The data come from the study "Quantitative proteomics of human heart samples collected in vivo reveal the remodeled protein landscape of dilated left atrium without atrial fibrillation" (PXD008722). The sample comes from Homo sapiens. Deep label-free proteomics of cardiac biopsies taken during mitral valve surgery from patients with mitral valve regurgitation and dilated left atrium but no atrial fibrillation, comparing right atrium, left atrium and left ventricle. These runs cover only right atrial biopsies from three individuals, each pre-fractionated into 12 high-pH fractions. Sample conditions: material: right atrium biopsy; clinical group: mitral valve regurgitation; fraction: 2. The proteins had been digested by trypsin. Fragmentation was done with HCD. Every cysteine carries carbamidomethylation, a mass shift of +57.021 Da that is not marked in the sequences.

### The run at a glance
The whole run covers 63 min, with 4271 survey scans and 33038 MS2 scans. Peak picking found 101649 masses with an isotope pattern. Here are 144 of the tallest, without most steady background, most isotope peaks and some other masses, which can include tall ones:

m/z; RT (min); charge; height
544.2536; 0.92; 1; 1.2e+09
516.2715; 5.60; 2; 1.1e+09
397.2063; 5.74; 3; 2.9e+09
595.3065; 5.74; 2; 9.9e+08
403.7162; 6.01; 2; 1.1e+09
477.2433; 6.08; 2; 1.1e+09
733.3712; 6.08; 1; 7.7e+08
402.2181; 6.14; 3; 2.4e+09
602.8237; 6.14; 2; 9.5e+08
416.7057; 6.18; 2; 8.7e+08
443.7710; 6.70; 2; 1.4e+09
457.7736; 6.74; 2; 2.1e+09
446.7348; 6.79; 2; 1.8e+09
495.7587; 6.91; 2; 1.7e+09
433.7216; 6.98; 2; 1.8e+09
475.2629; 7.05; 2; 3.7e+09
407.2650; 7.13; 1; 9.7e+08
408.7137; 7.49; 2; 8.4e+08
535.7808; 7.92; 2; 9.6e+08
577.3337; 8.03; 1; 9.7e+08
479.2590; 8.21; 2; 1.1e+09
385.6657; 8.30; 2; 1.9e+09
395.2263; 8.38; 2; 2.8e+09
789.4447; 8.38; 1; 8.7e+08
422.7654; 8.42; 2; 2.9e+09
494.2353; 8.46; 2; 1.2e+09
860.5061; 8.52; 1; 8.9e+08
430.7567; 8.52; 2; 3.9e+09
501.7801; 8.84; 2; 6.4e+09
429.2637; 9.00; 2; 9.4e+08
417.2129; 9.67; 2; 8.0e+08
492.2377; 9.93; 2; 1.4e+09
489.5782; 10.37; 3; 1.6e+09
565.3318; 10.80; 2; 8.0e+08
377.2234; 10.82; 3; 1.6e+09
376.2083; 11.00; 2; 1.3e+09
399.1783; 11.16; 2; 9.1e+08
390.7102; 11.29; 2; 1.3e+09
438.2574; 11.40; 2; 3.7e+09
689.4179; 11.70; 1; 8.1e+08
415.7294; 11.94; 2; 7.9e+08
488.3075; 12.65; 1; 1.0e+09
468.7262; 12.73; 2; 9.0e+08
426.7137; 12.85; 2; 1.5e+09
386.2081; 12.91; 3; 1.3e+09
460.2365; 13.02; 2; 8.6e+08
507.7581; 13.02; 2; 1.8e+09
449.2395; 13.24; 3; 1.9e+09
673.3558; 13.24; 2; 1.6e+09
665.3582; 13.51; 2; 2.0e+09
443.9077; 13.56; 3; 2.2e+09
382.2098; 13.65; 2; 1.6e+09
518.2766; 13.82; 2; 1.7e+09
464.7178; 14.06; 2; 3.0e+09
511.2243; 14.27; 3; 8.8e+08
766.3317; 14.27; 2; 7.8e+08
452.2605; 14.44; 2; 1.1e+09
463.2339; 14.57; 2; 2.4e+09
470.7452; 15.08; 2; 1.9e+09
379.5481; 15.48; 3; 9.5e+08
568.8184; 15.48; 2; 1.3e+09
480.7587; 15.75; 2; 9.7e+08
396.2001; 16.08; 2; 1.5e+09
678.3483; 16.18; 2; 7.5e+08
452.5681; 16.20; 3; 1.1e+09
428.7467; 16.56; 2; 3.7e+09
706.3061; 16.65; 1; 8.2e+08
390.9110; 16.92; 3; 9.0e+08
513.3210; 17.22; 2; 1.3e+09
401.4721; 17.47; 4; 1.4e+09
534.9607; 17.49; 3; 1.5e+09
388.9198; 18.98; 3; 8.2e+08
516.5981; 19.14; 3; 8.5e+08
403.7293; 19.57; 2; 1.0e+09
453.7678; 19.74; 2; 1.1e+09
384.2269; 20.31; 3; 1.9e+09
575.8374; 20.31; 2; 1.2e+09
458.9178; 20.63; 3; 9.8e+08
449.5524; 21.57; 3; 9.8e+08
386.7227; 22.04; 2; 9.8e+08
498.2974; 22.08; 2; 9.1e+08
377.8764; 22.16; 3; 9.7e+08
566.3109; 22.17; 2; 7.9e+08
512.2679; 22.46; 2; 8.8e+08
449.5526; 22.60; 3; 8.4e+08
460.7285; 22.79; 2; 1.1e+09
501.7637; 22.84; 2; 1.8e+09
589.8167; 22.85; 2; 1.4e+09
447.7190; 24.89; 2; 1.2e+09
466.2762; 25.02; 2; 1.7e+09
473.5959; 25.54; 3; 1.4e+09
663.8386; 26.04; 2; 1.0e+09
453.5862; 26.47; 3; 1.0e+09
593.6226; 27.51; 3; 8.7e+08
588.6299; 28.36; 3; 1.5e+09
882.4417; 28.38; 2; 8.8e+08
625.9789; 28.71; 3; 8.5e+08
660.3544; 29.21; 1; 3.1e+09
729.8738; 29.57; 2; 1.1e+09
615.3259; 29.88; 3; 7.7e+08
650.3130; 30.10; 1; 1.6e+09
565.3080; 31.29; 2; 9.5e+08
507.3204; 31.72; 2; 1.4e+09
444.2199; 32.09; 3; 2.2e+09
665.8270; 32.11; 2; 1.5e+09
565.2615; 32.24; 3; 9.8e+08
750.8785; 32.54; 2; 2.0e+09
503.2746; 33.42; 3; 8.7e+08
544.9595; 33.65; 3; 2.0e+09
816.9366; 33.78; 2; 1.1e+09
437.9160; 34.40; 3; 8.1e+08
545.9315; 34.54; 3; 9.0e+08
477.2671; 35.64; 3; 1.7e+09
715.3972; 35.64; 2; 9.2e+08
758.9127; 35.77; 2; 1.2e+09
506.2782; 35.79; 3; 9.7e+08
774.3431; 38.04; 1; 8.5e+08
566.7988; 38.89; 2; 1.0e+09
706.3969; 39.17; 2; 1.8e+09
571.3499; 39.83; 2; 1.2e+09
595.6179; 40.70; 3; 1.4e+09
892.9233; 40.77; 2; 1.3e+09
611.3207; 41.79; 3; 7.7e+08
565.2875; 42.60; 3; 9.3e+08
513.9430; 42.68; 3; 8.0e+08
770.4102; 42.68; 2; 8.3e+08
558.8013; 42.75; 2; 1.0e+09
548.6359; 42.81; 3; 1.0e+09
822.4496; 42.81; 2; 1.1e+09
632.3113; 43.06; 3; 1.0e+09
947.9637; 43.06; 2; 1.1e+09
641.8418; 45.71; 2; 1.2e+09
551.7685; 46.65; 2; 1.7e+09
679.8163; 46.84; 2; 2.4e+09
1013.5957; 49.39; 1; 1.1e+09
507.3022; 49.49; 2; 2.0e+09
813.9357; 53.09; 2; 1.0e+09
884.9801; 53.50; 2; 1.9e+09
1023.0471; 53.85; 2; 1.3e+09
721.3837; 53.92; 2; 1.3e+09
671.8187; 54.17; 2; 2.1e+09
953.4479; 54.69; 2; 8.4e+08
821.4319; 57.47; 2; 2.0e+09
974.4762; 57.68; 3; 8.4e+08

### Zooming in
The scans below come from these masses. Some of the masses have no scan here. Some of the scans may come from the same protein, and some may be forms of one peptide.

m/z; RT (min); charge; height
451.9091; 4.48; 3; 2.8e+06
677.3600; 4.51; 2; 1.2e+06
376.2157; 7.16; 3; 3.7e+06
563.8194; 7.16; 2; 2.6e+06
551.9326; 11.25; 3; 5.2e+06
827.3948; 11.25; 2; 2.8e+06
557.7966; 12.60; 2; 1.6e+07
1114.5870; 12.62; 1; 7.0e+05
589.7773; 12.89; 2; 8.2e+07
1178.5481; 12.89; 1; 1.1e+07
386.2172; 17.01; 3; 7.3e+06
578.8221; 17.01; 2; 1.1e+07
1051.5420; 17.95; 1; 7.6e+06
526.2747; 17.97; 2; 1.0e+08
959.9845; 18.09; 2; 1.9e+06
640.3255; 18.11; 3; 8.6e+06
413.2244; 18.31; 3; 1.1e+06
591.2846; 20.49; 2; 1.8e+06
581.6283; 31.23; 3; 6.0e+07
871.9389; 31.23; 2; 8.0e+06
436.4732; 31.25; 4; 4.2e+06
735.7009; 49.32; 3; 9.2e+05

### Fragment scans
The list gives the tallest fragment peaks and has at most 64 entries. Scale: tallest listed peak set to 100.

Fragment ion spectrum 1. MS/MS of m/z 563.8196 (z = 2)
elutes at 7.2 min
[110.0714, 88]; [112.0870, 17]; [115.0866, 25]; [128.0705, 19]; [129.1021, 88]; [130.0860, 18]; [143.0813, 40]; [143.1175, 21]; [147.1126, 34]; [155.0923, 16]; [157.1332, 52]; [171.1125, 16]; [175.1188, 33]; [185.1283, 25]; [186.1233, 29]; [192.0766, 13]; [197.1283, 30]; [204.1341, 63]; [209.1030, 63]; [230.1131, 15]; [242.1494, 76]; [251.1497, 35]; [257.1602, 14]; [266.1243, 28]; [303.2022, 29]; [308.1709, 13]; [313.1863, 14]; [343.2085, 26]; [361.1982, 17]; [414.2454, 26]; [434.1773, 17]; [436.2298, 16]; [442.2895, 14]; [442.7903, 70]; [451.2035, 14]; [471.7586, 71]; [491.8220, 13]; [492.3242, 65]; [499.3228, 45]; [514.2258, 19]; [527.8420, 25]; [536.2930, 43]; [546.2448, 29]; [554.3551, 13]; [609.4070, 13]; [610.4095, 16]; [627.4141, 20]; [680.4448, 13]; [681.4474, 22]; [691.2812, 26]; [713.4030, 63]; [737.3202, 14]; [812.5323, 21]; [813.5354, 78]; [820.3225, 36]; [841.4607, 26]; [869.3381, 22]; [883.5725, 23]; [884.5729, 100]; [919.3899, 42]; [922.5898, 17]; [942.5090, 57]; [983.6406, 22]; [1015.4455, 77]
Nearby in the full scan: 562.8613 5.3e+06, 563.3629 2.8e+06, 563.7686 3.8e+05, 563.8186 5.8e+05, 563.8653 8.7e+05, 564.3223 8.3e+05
Explained peaks: 471.7586 y9++ | 942.5090 y9+ | 157.1332 a2+ | 175.1188 y1+ | 343.2085 y3+ | 414.2454 y4+ | 841.4607 y8+ | 185.1283 b2+ | 112.0870 R-NH3 immonium
Best match: AITQGNKAPAR (very strong, 99%)

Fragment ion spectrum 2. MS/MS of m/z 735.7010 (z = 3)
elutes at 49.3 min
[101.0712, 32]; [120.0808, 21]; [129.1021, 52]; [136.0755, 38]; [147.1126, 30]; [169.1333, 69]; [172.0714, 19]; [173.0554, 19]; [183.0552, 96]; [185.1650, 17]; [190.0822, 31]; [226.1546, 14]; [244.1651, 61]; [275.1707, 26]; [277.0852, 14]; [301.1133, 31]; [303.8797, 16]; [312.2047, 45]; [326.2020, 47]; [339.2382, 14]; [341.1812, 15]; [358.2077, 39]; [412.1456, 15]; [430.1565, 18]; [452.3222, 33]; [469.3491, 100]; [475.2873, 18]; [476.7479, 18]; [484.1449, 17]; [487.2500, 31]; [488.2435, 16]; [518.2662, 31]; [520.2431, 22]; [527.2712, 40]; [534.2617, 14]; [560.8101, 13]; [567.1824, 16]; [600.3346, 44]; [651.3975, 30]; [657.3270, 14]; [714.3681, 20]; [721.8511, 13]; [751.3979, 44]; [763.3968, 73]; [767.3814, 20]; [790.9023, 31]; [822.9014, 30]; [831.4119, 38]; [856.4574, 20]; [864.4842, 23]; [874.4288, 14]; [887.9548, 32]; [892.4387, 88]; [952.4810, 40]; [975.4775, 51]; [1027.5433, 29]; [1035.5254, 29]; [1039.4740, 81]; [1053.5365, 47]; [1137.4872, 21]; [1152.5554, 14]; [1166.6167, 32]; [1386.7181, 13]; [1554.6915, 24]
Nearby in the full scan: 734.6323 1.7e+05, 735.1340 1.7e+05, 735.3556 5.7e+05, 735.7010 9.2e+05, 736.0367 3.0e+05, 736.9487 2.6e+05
Explained peaks: 129.1021 y1-H2O+ | 751.3979 y7+ | 952.4810 y17++ | 831.4119 y15++ | 136.0755 Y immonium | 887.9548 y16++ | 101.0712 Q immonium | 301.1133 b3+ | 147.1126 y1+ | 822.9014 y15-NH3++ | 1027.5433 y9+ | 275.1707 y3+ | 864.4842 y8+ | 120.0808 F immonium | 767.3814 y14++ | 173.0554 b2+ | 475.2873 y5+ | 430.1565 b4+ | 412.1456 b4-H2O+ | 1386.7181 y13+
Best match: N(+0.98)GQEIQM(+15.99)SGSKYIFESIGAK isolated at M+1 (moderate, 80%) / something unlisted (very weak, 20%)

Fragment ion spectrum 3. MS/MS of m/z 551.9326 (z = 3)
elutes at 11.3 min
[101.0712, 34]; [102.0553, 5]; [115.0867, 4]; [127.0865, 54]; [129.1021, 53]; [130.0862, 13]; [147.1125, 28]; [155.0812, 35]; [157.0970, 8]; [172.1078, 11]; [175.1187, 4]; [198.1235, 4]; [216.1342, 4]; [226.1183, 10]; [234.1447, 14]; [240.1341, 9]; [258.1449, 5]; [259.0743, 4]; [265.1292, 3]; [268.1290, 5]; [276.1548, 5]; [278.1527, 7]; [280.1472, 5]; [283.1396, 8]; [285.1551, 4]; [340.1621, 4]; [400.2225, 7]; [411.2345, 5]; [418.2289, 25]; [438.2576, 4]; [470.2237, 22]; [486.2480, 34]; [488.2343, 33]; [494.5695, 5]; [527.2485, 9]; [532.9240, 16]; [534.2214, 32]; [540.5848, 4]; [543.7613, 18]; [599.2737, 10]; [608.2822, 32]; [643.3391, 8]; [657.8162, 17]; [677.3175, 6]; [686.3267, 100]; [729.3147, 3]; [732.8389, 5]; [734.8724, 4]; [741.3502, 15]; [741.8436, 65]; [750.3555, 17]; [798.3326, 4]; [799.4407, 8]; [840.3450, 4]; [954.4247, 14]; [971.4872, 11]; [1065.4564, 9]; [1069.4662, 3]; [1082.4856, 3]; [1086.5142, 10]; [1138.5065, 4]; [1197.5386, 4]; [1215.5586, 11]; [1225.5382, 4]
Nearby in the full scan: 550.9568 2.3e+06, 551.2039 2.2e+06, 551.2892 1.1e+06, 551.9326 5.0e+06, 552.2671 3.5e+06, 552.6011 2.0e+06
Explained peaks: 686.3267 y13++ | 741.8436 y14-NH3++ | 127.0865 a2+ | 129.1021 y1-H2O+ | 155.0812 b2+ | 101.0712 Q immonium | 486.2480 y9++ | 608.2822 y11++ | 147.1125 y1+ | 418.2289 y4+ | 543.7613 y10++ | 750.3555 y14++ | 657.8162 y12++ | 532.9240 y15+++ | 741.3502 y14-H2O++ | 234.1447 y2+ | 130.0862 y1-NH3+ | 1215.5586 y11+ | 971.4872 y9+ | 599.2737 y11-H2O++ | 1086.5142 y10+ | 226.1183 int. PQ | 799.4407 y7+ | 283.1396 b3+ | 643.3391 y6+ | 157.0970 int. GV | 400.2225 y7++ | 677.3175 y13-H2O++ | 102.0553 E immonium | 340.1621 b4+ | 216.1342 y2-H2O+ | 285.1551 int. QGV | 1197.5386 y11-H2O+ | 198.1235 int. PQ-CO | 265.1292 b3-H2O+
Best match: GPQGVEDGDRPQPSSK (very strong, 99%)

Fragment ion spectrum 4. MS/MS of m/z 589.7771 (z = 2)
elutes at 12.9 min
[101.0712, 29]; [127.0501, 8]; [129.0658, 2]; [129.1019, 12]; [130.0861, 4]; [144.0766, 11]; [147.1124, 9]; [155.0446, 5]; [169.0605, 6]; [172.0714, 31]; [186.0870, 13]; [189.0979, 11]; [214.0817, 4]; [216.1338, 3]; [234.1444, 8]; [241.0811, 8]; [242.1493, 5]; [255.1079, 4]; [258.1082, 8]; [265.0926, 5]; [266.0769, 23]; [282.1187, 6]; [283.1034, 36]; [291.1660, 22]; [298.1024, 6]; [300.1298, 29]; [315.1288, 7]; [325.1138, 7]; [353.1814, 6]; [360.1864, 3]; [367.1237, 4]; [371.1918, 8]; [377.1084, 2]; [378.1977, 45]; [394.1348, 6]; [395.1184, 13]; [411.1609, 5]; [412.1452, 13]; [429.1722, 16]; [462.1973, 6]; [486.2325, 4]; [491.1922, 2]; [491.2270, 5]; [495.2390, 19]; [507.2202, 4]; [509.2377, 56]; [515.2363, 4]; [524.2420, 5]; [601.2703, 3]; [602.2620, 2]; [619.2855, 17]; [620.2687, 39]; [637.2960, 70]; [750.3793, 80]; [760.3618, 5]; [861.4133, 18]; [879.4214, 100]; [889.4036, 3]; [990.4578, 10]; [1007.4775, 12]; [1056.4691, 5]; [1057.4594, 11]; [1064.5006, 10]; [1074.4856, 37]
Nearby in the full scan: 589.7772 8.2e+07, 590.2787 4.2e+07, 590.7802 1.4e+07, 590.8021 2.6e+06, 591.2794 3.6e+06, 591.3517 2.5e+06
Explained peaks: 879.4214 y8+ | 750.3793 y7+ | 637.2960 y6+ | 509.2377 y5+ | 378.1977 y4+ | 620.2687 y6-NH3+ | 283.1034 b3-NH3+ | 172.0714 b2+ | 300.1298 b3+ | 101.0712 Q immonium | 291.1660 y3+ | 495.2390 y9-H2O++ | 861.4133 y8-H2O+ | 619.2855 y6-H2O+ | 429.1722 b4+ | 186.0870 int. GQ | 412.1452 b4-NH3+ | 1007.4775 y9+ | 129.1019 y1-H2O+ | 144.0766 a2+ | 1064.5006 y10+ | 990.4578 y9-NH3+ | 147.1124 y1+ | 258.1082 int. QE | 234.1444 y2+ | 371.1918 int. QEI | 315.1288 int. GQE | 353.1814 int. QEI-H2O | 282.1187 b3-H2O+ | 242.1493 int. IQ | 411.1609 b4-H2O+ | 491.2270 y5-H2O+ | 524.2420 b5-H2O+ | 155.0446 b2-NH3+ | 130.0861 y1-NH3+ | 216.1338 y2-H2O+ | 360.1864 y4-H2O+
Best match: NGQEIQMSGSK (very strong, 99%)

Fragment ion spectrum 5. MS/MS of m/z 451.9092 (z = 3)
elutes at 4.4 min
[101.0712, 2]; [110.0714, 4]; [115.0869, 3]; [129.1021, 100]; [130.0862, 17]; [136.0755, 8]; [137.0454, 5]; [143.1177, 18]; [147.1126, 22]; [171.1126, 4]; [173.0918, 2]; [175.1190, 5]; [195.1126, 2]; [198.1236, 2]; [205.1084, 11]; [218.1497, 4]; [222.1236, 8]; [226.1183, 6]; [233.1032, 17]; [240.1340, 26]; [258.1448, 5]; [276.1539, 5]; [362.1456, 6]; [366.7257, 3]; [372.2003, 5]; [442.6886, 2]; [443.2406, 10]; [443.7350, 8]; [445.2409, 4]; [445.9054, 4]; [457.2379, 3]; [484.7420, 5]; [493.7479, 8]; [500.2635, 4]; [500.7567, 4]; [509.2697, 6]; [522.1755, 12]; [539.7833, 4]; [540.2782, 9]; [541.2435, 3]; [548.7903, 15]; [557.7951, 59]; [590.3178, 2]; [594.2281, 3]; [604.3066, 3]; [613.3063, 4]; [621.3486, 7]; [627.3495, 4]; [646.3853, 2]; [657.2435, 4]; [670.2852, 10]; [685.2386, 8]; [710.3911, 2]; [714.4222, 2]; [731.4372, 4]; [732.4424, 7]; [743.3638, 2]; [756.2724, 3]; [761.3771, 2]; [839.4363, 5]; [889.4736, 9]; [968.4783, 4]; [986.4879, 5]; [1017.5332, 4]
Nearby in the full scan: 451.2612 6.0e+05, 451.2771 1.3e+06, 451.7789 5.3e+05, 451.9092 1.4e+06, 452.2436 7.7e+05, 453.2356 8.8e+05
Explained peaks: 129.1021 y1-H2O+ | 557.7951 y9++ | 240.1340 b2+ | 147.1126 y1+ | 130.0862 y1-NH3+ | 548.7903 y9-H2O++ | 889.4736 y7+ | 222.1236 b2-H2O+ | 509.2697 y8++ | 258.1448 y2-H2O+ | 372.2003 y9+++ | 276.1539 y2+ | 539.7833 b9++ | 445.9054 p-H2O+++ | 445.2409 y7++ | 1017.5332 y8+ | 500.7567 y8-NH3++ | 500.2635 y8-H2O++ | 604.3066 b10++ | 710.3911 int. PQAERK | 101.0712 Q immonium
Best match: (-17.03)-QKPQAERKEEK (very strong, 99%)

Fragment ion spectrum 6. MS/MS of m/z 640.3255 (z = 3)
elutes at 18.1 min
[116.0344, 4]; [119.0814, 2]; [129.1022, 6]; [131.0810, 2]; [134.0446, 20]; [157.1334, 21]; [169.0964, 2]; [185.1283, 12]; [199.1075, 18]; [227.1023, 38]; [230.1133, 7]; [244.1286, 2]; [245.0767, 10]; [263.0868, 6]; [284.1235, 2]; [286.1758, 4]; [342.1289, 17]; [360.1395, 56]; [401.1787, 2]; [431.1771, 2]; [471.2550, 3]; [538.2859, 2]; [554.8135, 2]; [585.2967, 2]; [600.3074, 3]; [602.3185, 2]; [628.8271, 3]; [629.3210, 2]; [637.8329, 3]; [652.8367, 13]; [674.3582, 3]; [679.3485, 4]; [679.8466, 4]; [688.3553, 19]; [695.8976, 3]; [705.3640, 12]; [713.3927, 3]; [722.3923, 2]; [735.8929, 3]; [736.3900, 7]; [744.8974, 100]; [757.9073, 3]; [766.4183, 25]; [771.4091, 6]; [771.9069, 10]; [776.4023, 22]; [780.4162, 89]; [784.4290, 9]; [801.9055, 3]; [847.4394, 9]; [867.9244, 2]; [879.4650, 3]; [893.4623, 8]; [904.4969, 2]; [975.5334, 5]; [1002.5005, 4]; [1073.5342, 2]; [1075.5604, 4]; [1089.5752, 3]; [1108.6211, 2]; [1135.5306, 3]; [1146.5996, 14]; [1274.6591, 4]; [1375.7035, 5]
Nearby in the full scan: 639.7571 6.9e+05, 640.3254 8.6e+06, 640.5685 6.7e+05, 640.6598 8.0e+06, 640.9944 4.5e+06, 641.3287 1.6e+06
Against scan 1, the neutral mass is about 792.33 Da heavier. Shared peaks include scan 1's b2+. Shifted by that mass, divided by the ion's charge: that scan's y3+ to 1135.5306 (y11+ here), y9++ to 867.9244 (y17++ here).
Explained peaks: 744.8974 b15++ | 780.4162 b16++ | 360.1395 y3+ | 227.1023 int. PE | 766.4183 b8-H2O+ | 157.1334 a2+ | 134.0446 y1+ | 199.1075 int. PE-CO | 342.1289 y3-H2O+ | 185.1283 b2+ | 771.9069 b16-NH3++ | 245.0767 y2-H2O+ | 784.4290 b8+ | 893.4623 b18++ | 230.1133 int. TQ | 736.3900 b15-NH3++ | 771.4091 b16-H2O++ | 263.0868 y2+ | 286.1758 b3+ | 116.0344 y1-H2O+ | 735.8929 b15-H2O++ | 713.3927 b7+ | 1135.5306 y11+ | 471.2550 b5+ | 169.0964 int. AP | 1108.6211 b11+ | 284.1235 int. APD | 401.1787 int. TQGN | 431.1771 y4+ | 867.9244 y17++ | 554.8135 b11++ | 585.2967 b6+
Best match: AITQGNKAPARPAPDAPED (very strong, 99%)

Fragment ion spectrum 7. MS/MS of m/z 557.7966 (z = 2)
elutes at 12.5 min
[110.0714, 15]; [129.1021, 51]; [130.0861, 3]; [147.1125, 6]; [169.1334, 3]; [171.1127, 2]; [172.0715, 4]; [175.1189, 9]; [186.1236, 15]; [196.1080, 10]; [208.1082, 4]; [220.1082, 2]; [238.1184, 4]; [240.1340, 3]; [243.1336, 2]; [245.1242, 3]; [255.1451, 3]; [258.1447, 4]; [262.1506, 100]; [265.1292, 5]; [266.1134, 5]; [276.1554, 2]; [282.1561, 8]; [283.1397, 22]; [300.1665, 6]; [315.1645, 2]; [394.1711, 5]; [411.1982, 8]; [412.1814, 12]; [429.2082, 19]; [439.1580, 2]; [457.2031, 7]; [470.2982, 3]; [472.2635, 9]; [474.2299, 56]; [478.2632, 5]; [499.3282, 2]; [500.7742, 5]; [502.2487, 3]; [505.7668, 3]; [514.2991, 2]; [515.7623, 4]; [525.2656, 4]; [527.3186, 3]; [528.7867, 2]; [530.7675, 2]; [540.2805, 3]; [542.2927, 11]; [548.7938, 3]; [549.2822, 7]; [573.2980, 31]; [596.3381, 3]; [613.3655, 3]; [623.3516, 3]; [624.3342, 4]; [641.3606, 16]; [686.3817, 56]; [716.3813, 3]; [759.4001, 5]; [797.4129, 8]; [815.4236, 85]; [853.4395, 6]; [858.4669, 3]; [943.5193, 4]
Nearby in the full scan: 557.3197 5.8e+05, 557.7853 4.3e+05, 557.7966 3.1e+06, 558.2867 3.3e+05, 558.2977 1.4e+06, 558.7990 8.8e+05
Explained peaks: 262.1506 y2+ | 815.4236 y7+ | 686.3817 y6+ | 474.2299 y4+ | 573.2980 y5+ | 283.1397 b3-NH3+ | 429.2082 b4+ | 641.3606 b6+ | 186.1236 int. GK | 412.1814 b4-NH3+ | 542.2927 b5+ | 472.2635 y8++ | 175.1189 y1+ | 797.4129 y7-H2O+ | 411.1982 b4-H2O+ | 282.1561 b3-H2O+ | 457.2031 y4-NH3+ | 549.2822 p-NH3++ | 300.1665 b3+ | 853.4395 b8+ | 500.7742 y9++ | 943.5193 y8+ | 624.3342 b6-NH3+ | 525.2656 b5-NH3+ | 258.1447 int. KE | 172.0715 b2+ | 623.3516 b6-H2O+ | 240.1340 int. KE-H2O | 245.1242 y2-NH3+ | 613.3655 a6+ | 470.2982 int. KELV | 548.7938 p-H2O++ | 243.1336 int. EL | 514.2991 a5+ | 315.1645 int. GKE
Best match: NGKELVPDSR (very strong, 99%)

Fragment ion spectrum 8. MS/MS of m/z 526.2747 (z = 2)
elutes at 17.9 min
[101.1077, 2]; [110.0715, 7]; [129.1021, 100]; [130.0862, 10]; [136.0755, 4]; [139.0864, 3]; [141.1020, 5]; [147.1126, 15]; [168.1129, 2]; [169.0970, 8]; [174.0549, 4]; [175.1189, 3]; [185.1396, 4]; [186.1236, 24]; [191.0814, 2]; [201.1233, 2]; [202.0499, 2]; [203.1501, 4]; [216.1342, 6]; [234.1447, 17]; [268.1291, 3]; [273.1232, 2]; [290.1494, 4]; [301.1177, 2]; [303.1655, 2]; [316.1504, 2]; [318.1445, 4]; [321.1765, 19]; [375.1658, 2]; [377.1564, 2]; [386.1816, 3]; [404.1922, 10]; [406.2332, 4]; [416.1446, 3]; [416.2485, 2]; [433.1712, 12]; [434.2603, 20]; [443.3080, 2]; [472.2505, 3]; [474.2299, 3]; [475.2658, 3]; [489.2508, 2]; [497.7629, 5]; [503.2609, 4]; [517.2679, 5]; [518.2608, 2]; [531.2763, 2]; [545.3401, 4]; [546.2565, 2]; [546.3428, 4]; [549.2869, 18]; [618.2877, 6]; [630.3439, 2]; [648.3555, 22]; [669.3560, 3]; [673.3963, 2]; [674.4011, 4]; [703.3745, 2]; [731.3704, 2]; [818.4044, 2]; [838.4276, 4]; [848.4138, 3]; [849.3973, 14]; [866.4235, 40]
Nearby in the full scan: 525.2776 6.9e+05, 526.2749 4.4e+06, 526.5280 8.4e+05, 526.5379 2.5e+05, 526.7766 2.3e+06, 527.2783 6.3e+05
Explained peaks: 129.1021 y1-H2O+ | 866.4235 y7+ | 186.1236 b2+ | 648.3555 y6+ | 434.2603 y4+ | 321.1765 y3+ | 549.2869 y5+ | 234.1447 y2+ | 147.1126 y1+ | 849.3973 y7-NH3+ | 433.1712 int. W(+31.99)VD | 404.1922 b3+ | 130.0862 y1-NH3+ | 169.0970 b2-NH3+ | 618.2877 b5+ | 216.1342 y2-H2O+ | 497.7629 y8++ | 517.2679 p-H2O++ | 290.1494 int. W(+31.99)V-CO | 318.1445 int. W(+31.99)V | 503.2609 b4+ | 386.1816 b3-H2O+ | 848.4138 y7-H2O+ | 475.2658 a4+ | 731.3704 b6+ | 546.2565 int. W(+31.99)VDL | 168.1129 b2-H2O+ | 416.2485 y4-H2O+ | 818.4044 b7+ | 201.1233 int. LS | 303.1655 y3-H2O+ | 531.2763 y5-H2O+ | 630.3439 y6-H2O+ | 703.3745 a6+ | 101.1077 K immonium | 489.2508 y8-NH3++ | 316.1504 int. DLS
Best match: GKW(+31.99)VDLSSK (strong, 90%)

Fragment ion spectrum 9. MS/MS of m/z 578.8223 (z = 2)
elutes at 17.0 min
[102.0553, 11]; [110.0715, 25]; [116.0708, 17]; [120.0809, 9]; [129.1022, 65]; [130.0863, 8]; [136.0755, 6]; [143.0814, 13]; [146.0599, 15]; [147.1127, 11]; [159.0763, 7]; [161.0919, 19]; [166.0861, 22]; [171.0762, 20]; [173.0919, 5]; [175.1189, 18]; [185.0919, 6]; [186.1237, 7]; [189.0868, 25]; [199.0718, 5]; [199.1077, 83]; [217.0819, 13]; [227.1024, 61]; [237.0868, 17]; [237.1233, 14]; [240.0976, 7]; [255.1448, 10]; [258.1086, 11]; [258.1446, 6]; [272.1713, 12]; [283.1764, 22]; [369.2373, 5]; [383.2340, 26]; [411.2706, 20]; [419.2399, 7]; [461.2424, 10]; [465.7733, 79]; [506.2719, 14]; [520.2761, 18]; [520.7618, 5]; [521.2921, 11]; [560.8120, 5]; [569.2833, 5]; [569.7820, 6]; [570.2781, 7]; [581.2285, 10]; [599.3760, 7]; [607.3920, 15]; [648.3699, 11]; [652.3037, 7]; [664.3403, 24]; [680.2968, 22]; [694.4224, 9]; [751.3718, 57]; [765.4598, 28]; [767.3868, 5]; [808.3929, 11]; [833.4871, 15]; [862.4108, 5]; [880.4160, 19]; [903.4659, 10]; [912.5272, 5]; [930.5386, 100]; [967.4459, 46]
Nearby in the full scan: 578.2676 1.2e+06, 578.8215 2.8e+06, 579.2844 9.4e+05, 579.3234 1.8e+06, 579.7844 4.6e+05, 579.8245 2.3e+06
Explained peaks: 930.5386 y9+ | 199.1077 a2+ | 465.7733 y9++ | 227.1024 b2+ | 166.0861 y1+ | 283.1764 int. PGK | 411.2706 int. PGKK | 520.2761 y5+ | 833.4871 b8+ | 607.3920 int. PGKKPV | 237.1233 y2+ | 648.3699 y6+ | 102.0553 E immonium | 521.2921 y10-H2O++ | 120.0809 F immonium | 258.1446 int. VSA | 912.5272 y9-H2O+
Best match: PEPGKKPVSAF (very strong, 99%)

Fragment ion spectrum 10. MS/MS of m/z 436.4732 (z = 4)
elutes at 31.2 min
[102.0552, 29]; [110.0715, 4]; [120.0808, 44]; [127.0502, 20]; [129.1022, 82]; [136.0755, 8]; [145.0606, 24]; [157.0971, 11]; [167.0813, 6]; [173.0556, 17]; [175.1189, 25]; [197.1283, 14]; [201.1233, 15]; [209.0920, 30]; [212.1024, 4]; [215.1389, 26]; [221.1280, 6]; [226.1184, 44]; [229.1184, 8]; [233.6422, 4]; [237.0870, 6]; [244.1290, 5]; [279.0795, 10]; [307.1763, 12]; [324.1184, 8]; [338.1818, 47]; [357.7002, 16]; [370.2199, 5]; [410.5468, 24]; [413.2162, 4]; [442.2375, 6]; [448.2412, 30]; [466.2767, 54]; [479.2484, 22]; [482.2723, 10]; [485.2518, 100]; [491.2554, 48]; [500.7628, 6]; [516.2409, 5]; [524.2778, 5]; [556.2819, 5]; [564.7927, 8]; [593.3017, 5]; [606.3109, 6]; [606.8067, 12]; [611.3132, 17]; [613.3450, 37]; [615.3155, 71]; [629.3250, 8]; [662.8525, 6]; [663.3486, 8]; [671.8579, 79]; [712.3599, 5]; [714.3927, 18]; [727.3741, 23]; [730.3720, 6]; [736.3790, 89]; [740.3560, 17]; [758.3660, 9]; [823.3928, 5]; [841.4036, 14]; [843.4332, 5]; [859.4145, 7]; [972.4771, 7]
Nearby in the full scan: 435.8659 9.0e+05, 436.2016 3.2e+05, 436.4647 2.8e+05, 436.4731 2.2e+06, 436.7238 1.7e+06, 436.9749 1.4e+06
Explained peaks: 736.3790 y11++ | 129.1022 int. GV-CO | 671.8579 y10++ | 615.3155 y9++ | 466.2767 y3+ | 491.2554 y11+++ | 338.1818 y2+ | 120.0808 F immonium | 613.3450 y4+ | 448.2412 y10+++ | 102.0552 E immonium | 215.1389 int. LT | 175.1189 y1+ | 145.0606 a2+ | 410.5468 y9+++ | 727.3741 y11-H2O++ | 714.3927 y5+ | 173.0556 b2+ | 357.7002 y5++ | 201.1233 int. VE-CO | 197.1283 int. LT-H2O | 606.8067 y9-NH3++ | 307.1763 y4++ | 157.0971 int. GV | 564.7927 y8++ | 136.0755 Y immonium | 229.1184 int. VE | 663.3486 y10-NH3++ | 972.4771 y7+ | 606.3109 y9-H2O++ | 662.8525 y10-H2O++ | 556.2819 y8-NH3++ | 516.2409 int. TREE | 524.2778 y12+++ | 843.4332 y6+ | 244.1290 a3+ | 233.6422 y3++ | 413.2162 y6-H2O++
Best match: DGVELTREETFKYR (very strong, 99%)

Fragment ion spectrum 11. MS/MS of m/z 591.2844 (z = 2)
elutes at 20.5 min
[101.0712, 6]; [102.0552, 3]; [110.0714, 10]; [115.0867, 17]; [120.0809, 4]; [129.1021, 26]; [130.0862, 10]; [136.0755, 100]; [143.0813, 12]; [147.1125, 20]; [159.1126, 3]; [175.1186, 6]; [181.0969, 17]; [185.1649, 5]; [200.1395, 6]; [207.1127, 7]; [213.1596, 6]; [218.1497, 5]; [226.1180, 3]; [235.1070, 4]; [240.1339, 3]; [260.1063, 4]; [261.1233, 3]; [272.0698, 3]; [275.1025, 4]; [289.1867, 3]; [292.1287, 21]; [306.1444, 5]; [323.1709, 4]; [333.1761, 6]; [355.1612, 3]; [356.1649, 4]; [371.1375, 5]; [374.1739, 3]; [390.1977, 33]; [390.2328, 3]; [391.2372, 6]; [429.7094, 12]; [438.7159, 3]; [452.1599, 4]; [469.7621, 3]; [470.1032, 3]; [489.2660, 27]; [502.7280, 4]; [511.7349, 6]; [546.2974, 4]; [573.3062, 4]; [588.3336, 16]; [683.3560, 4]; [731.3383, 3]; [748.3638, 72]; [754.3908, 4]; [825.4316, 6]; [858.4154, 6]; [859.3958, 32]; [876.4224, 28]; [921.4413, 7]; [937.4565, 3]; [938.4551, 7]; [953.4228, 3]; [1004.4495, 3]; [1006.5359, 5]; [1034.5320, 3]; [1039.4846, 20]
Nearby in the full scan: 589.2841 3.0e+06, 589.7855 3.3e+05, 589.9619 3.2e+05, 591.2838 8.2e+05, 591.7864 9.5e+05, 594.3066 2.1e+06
Explained peaks: 136.0755 Y immonium | 748.3638 y7+ | 390.1977 y4+ | 859.3958 y8-NH3+ | 876.4224 y8+ | 489.2660 y5+ | 129.1021 y1-H2O+ | 292.1287 int. YQ | 147.1125 y1+ | 1039.4846 y9+ | 115.0867 a2+ | 588.3336 y6+ | 429.7094 y8-H2O++ | 143.0813 b2+ | 130.0862 y1-NH3+ | 207.1127 int. AY-CO | 101.0712 Q immonium | 333.1761 y3+ | 511.7349 y9-NH3++ | 858.4154 y8-H2O+ | 306.1444 b3+ | 452.1599 int. YQC | 235.1070 int. AY | 260.1063 int. CV | 438.7159 y8++ | 102.0552 E immonium | 731.3383 y7-NH3+
Best match: AAYQCVVGGEK (very strong, 99%)

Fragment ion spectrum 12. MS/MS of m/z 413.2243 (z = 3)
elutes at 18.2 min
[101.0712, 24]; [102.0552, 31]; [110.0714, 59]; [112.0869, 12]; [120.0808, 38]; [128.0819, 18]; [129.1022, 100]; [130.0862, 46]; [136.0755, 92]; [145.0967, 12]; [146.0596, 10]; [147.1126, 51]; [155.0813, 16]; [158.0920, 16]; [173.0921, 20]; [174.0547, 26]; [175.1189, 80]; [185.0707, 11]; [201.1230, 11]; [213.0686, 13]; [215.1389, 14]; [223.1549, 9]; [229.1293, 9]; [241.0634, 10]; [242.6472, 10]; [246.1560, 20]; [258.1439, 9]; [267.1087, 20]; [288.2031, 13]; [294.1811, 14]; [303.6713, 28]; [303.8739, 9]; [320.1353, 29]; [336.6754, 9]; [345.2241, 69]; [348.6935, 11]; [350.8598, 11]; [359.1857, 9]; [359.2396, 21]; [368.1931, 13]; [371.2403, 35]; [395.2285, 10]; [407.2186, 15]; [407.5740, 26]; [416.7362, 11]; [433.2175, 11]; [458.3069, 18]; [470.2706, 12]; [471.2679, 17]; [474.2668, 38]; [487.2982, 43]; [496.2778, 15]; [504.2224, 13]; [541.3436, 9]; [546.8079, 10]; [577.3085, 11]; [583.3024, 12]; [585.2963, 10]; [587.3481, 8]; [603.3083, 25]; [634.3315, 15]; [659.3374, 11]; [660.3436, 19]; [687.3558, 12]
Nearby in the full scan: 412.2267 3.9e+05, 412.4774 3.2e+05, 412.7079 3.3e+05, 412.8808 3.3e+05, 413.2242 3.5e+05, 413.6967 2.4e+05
Explained peaks: 129.1022 y1-H2O+ | 136.0755 Y immonium | 110.0714 H immonium | 147.1126 y1+ | 130.0862 y1-NH3+ | 120.0808 F immonium | 102.0552 a1+ | 320.1353 b3-H2O+ | 173.0921 a2+ | 496.2778 y4+ | 407.2186 p-H2O+++ | 294.1811 y2+ | 433.2175 b4-H2O+ | 659.3374 y5+ | 395.2285 y3+
Best match: EAHLKYTTFK (very strong, 99%)

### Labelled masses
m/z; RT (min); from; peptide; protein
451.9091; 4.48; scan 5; (-17.03)-QKPQAERKEEK; EEF1G
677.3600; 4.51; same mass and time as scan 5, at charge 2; (-17.03)-QKPQAERKEEK; EEF1G
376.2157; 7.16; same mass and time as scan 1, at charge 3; AITQGNKAPAR; MYBPC3
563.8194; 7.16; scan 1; AITQGNKAPAR; MYBPC3
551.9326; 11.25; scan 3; GPQGVEDGDRPQPSSK; MMAB
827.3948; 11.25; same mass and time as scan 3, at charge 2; GPQGVEDGDRPQPSSK; MMAB
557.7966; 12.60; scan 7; NGKELVPDSR; MYBPC3
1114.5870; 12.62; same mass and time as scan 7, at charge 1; NGKELVPDSR; MYBPC3
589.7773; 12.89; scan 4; NGQEIQMSGSK; MYBPC3
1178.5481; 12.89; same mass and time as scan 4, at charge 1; NGQEIQMSGSK; MYBPC3
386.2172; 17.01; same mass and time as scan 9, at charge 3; PEPGKKPVSAF; MYBPC3
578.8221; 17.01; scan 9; PEPGKKPVSAF; MYBPC3
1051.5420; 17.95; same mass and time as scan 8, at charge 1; GKW(+31.99)VDLSSK; MYBPC3
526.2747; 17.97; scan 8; GKW(+31.99)VDLSSK; MYBPC3
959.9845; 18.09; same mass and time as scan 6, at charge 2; AITQGNKAPARPAPDAPED; MYBPC3
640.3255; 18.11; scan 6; AITQGNKAPARPAPDAPED; MYBPC3
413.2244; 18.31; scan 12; EAHLKYTTFK; MMAB
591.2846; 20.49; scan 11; AAYQCVVGGEK; MYBPC3
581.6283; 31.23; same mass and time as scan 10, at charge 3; DGVELTREETFKYR; MYBPC3
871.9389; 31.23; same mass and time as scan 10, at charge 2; DGVELTREETFKYR; MYBPC3
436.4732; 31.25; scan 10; DGVELTREETFKYR; MYBPC3
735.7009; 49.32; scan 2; N(+0.98)GQEIQM(+15.99)SGSKYIFESIGAK isolated at M+1 (uncertain); MYBPC3, if the peptide is right

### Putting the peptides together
- Scans 1, 4, 6, 7, 8, 9, 10 and 11: 8 peptides of Myosin-binding protein C, cardiac-type (MYBPC3, Q14896). These scans cover residues 2-12, 194-202, 399-409, 432-442, 489-502, 580-589 and 686-704 of its 1274 residues. Scan 2 may belong here too.
- Scans 3 and 12: 2 peptides of Corrinoid adenosyltransferase MMAB (MMAB, Q96EY8). These scans cover residues 36-51 and 137-146 of its 250 residues.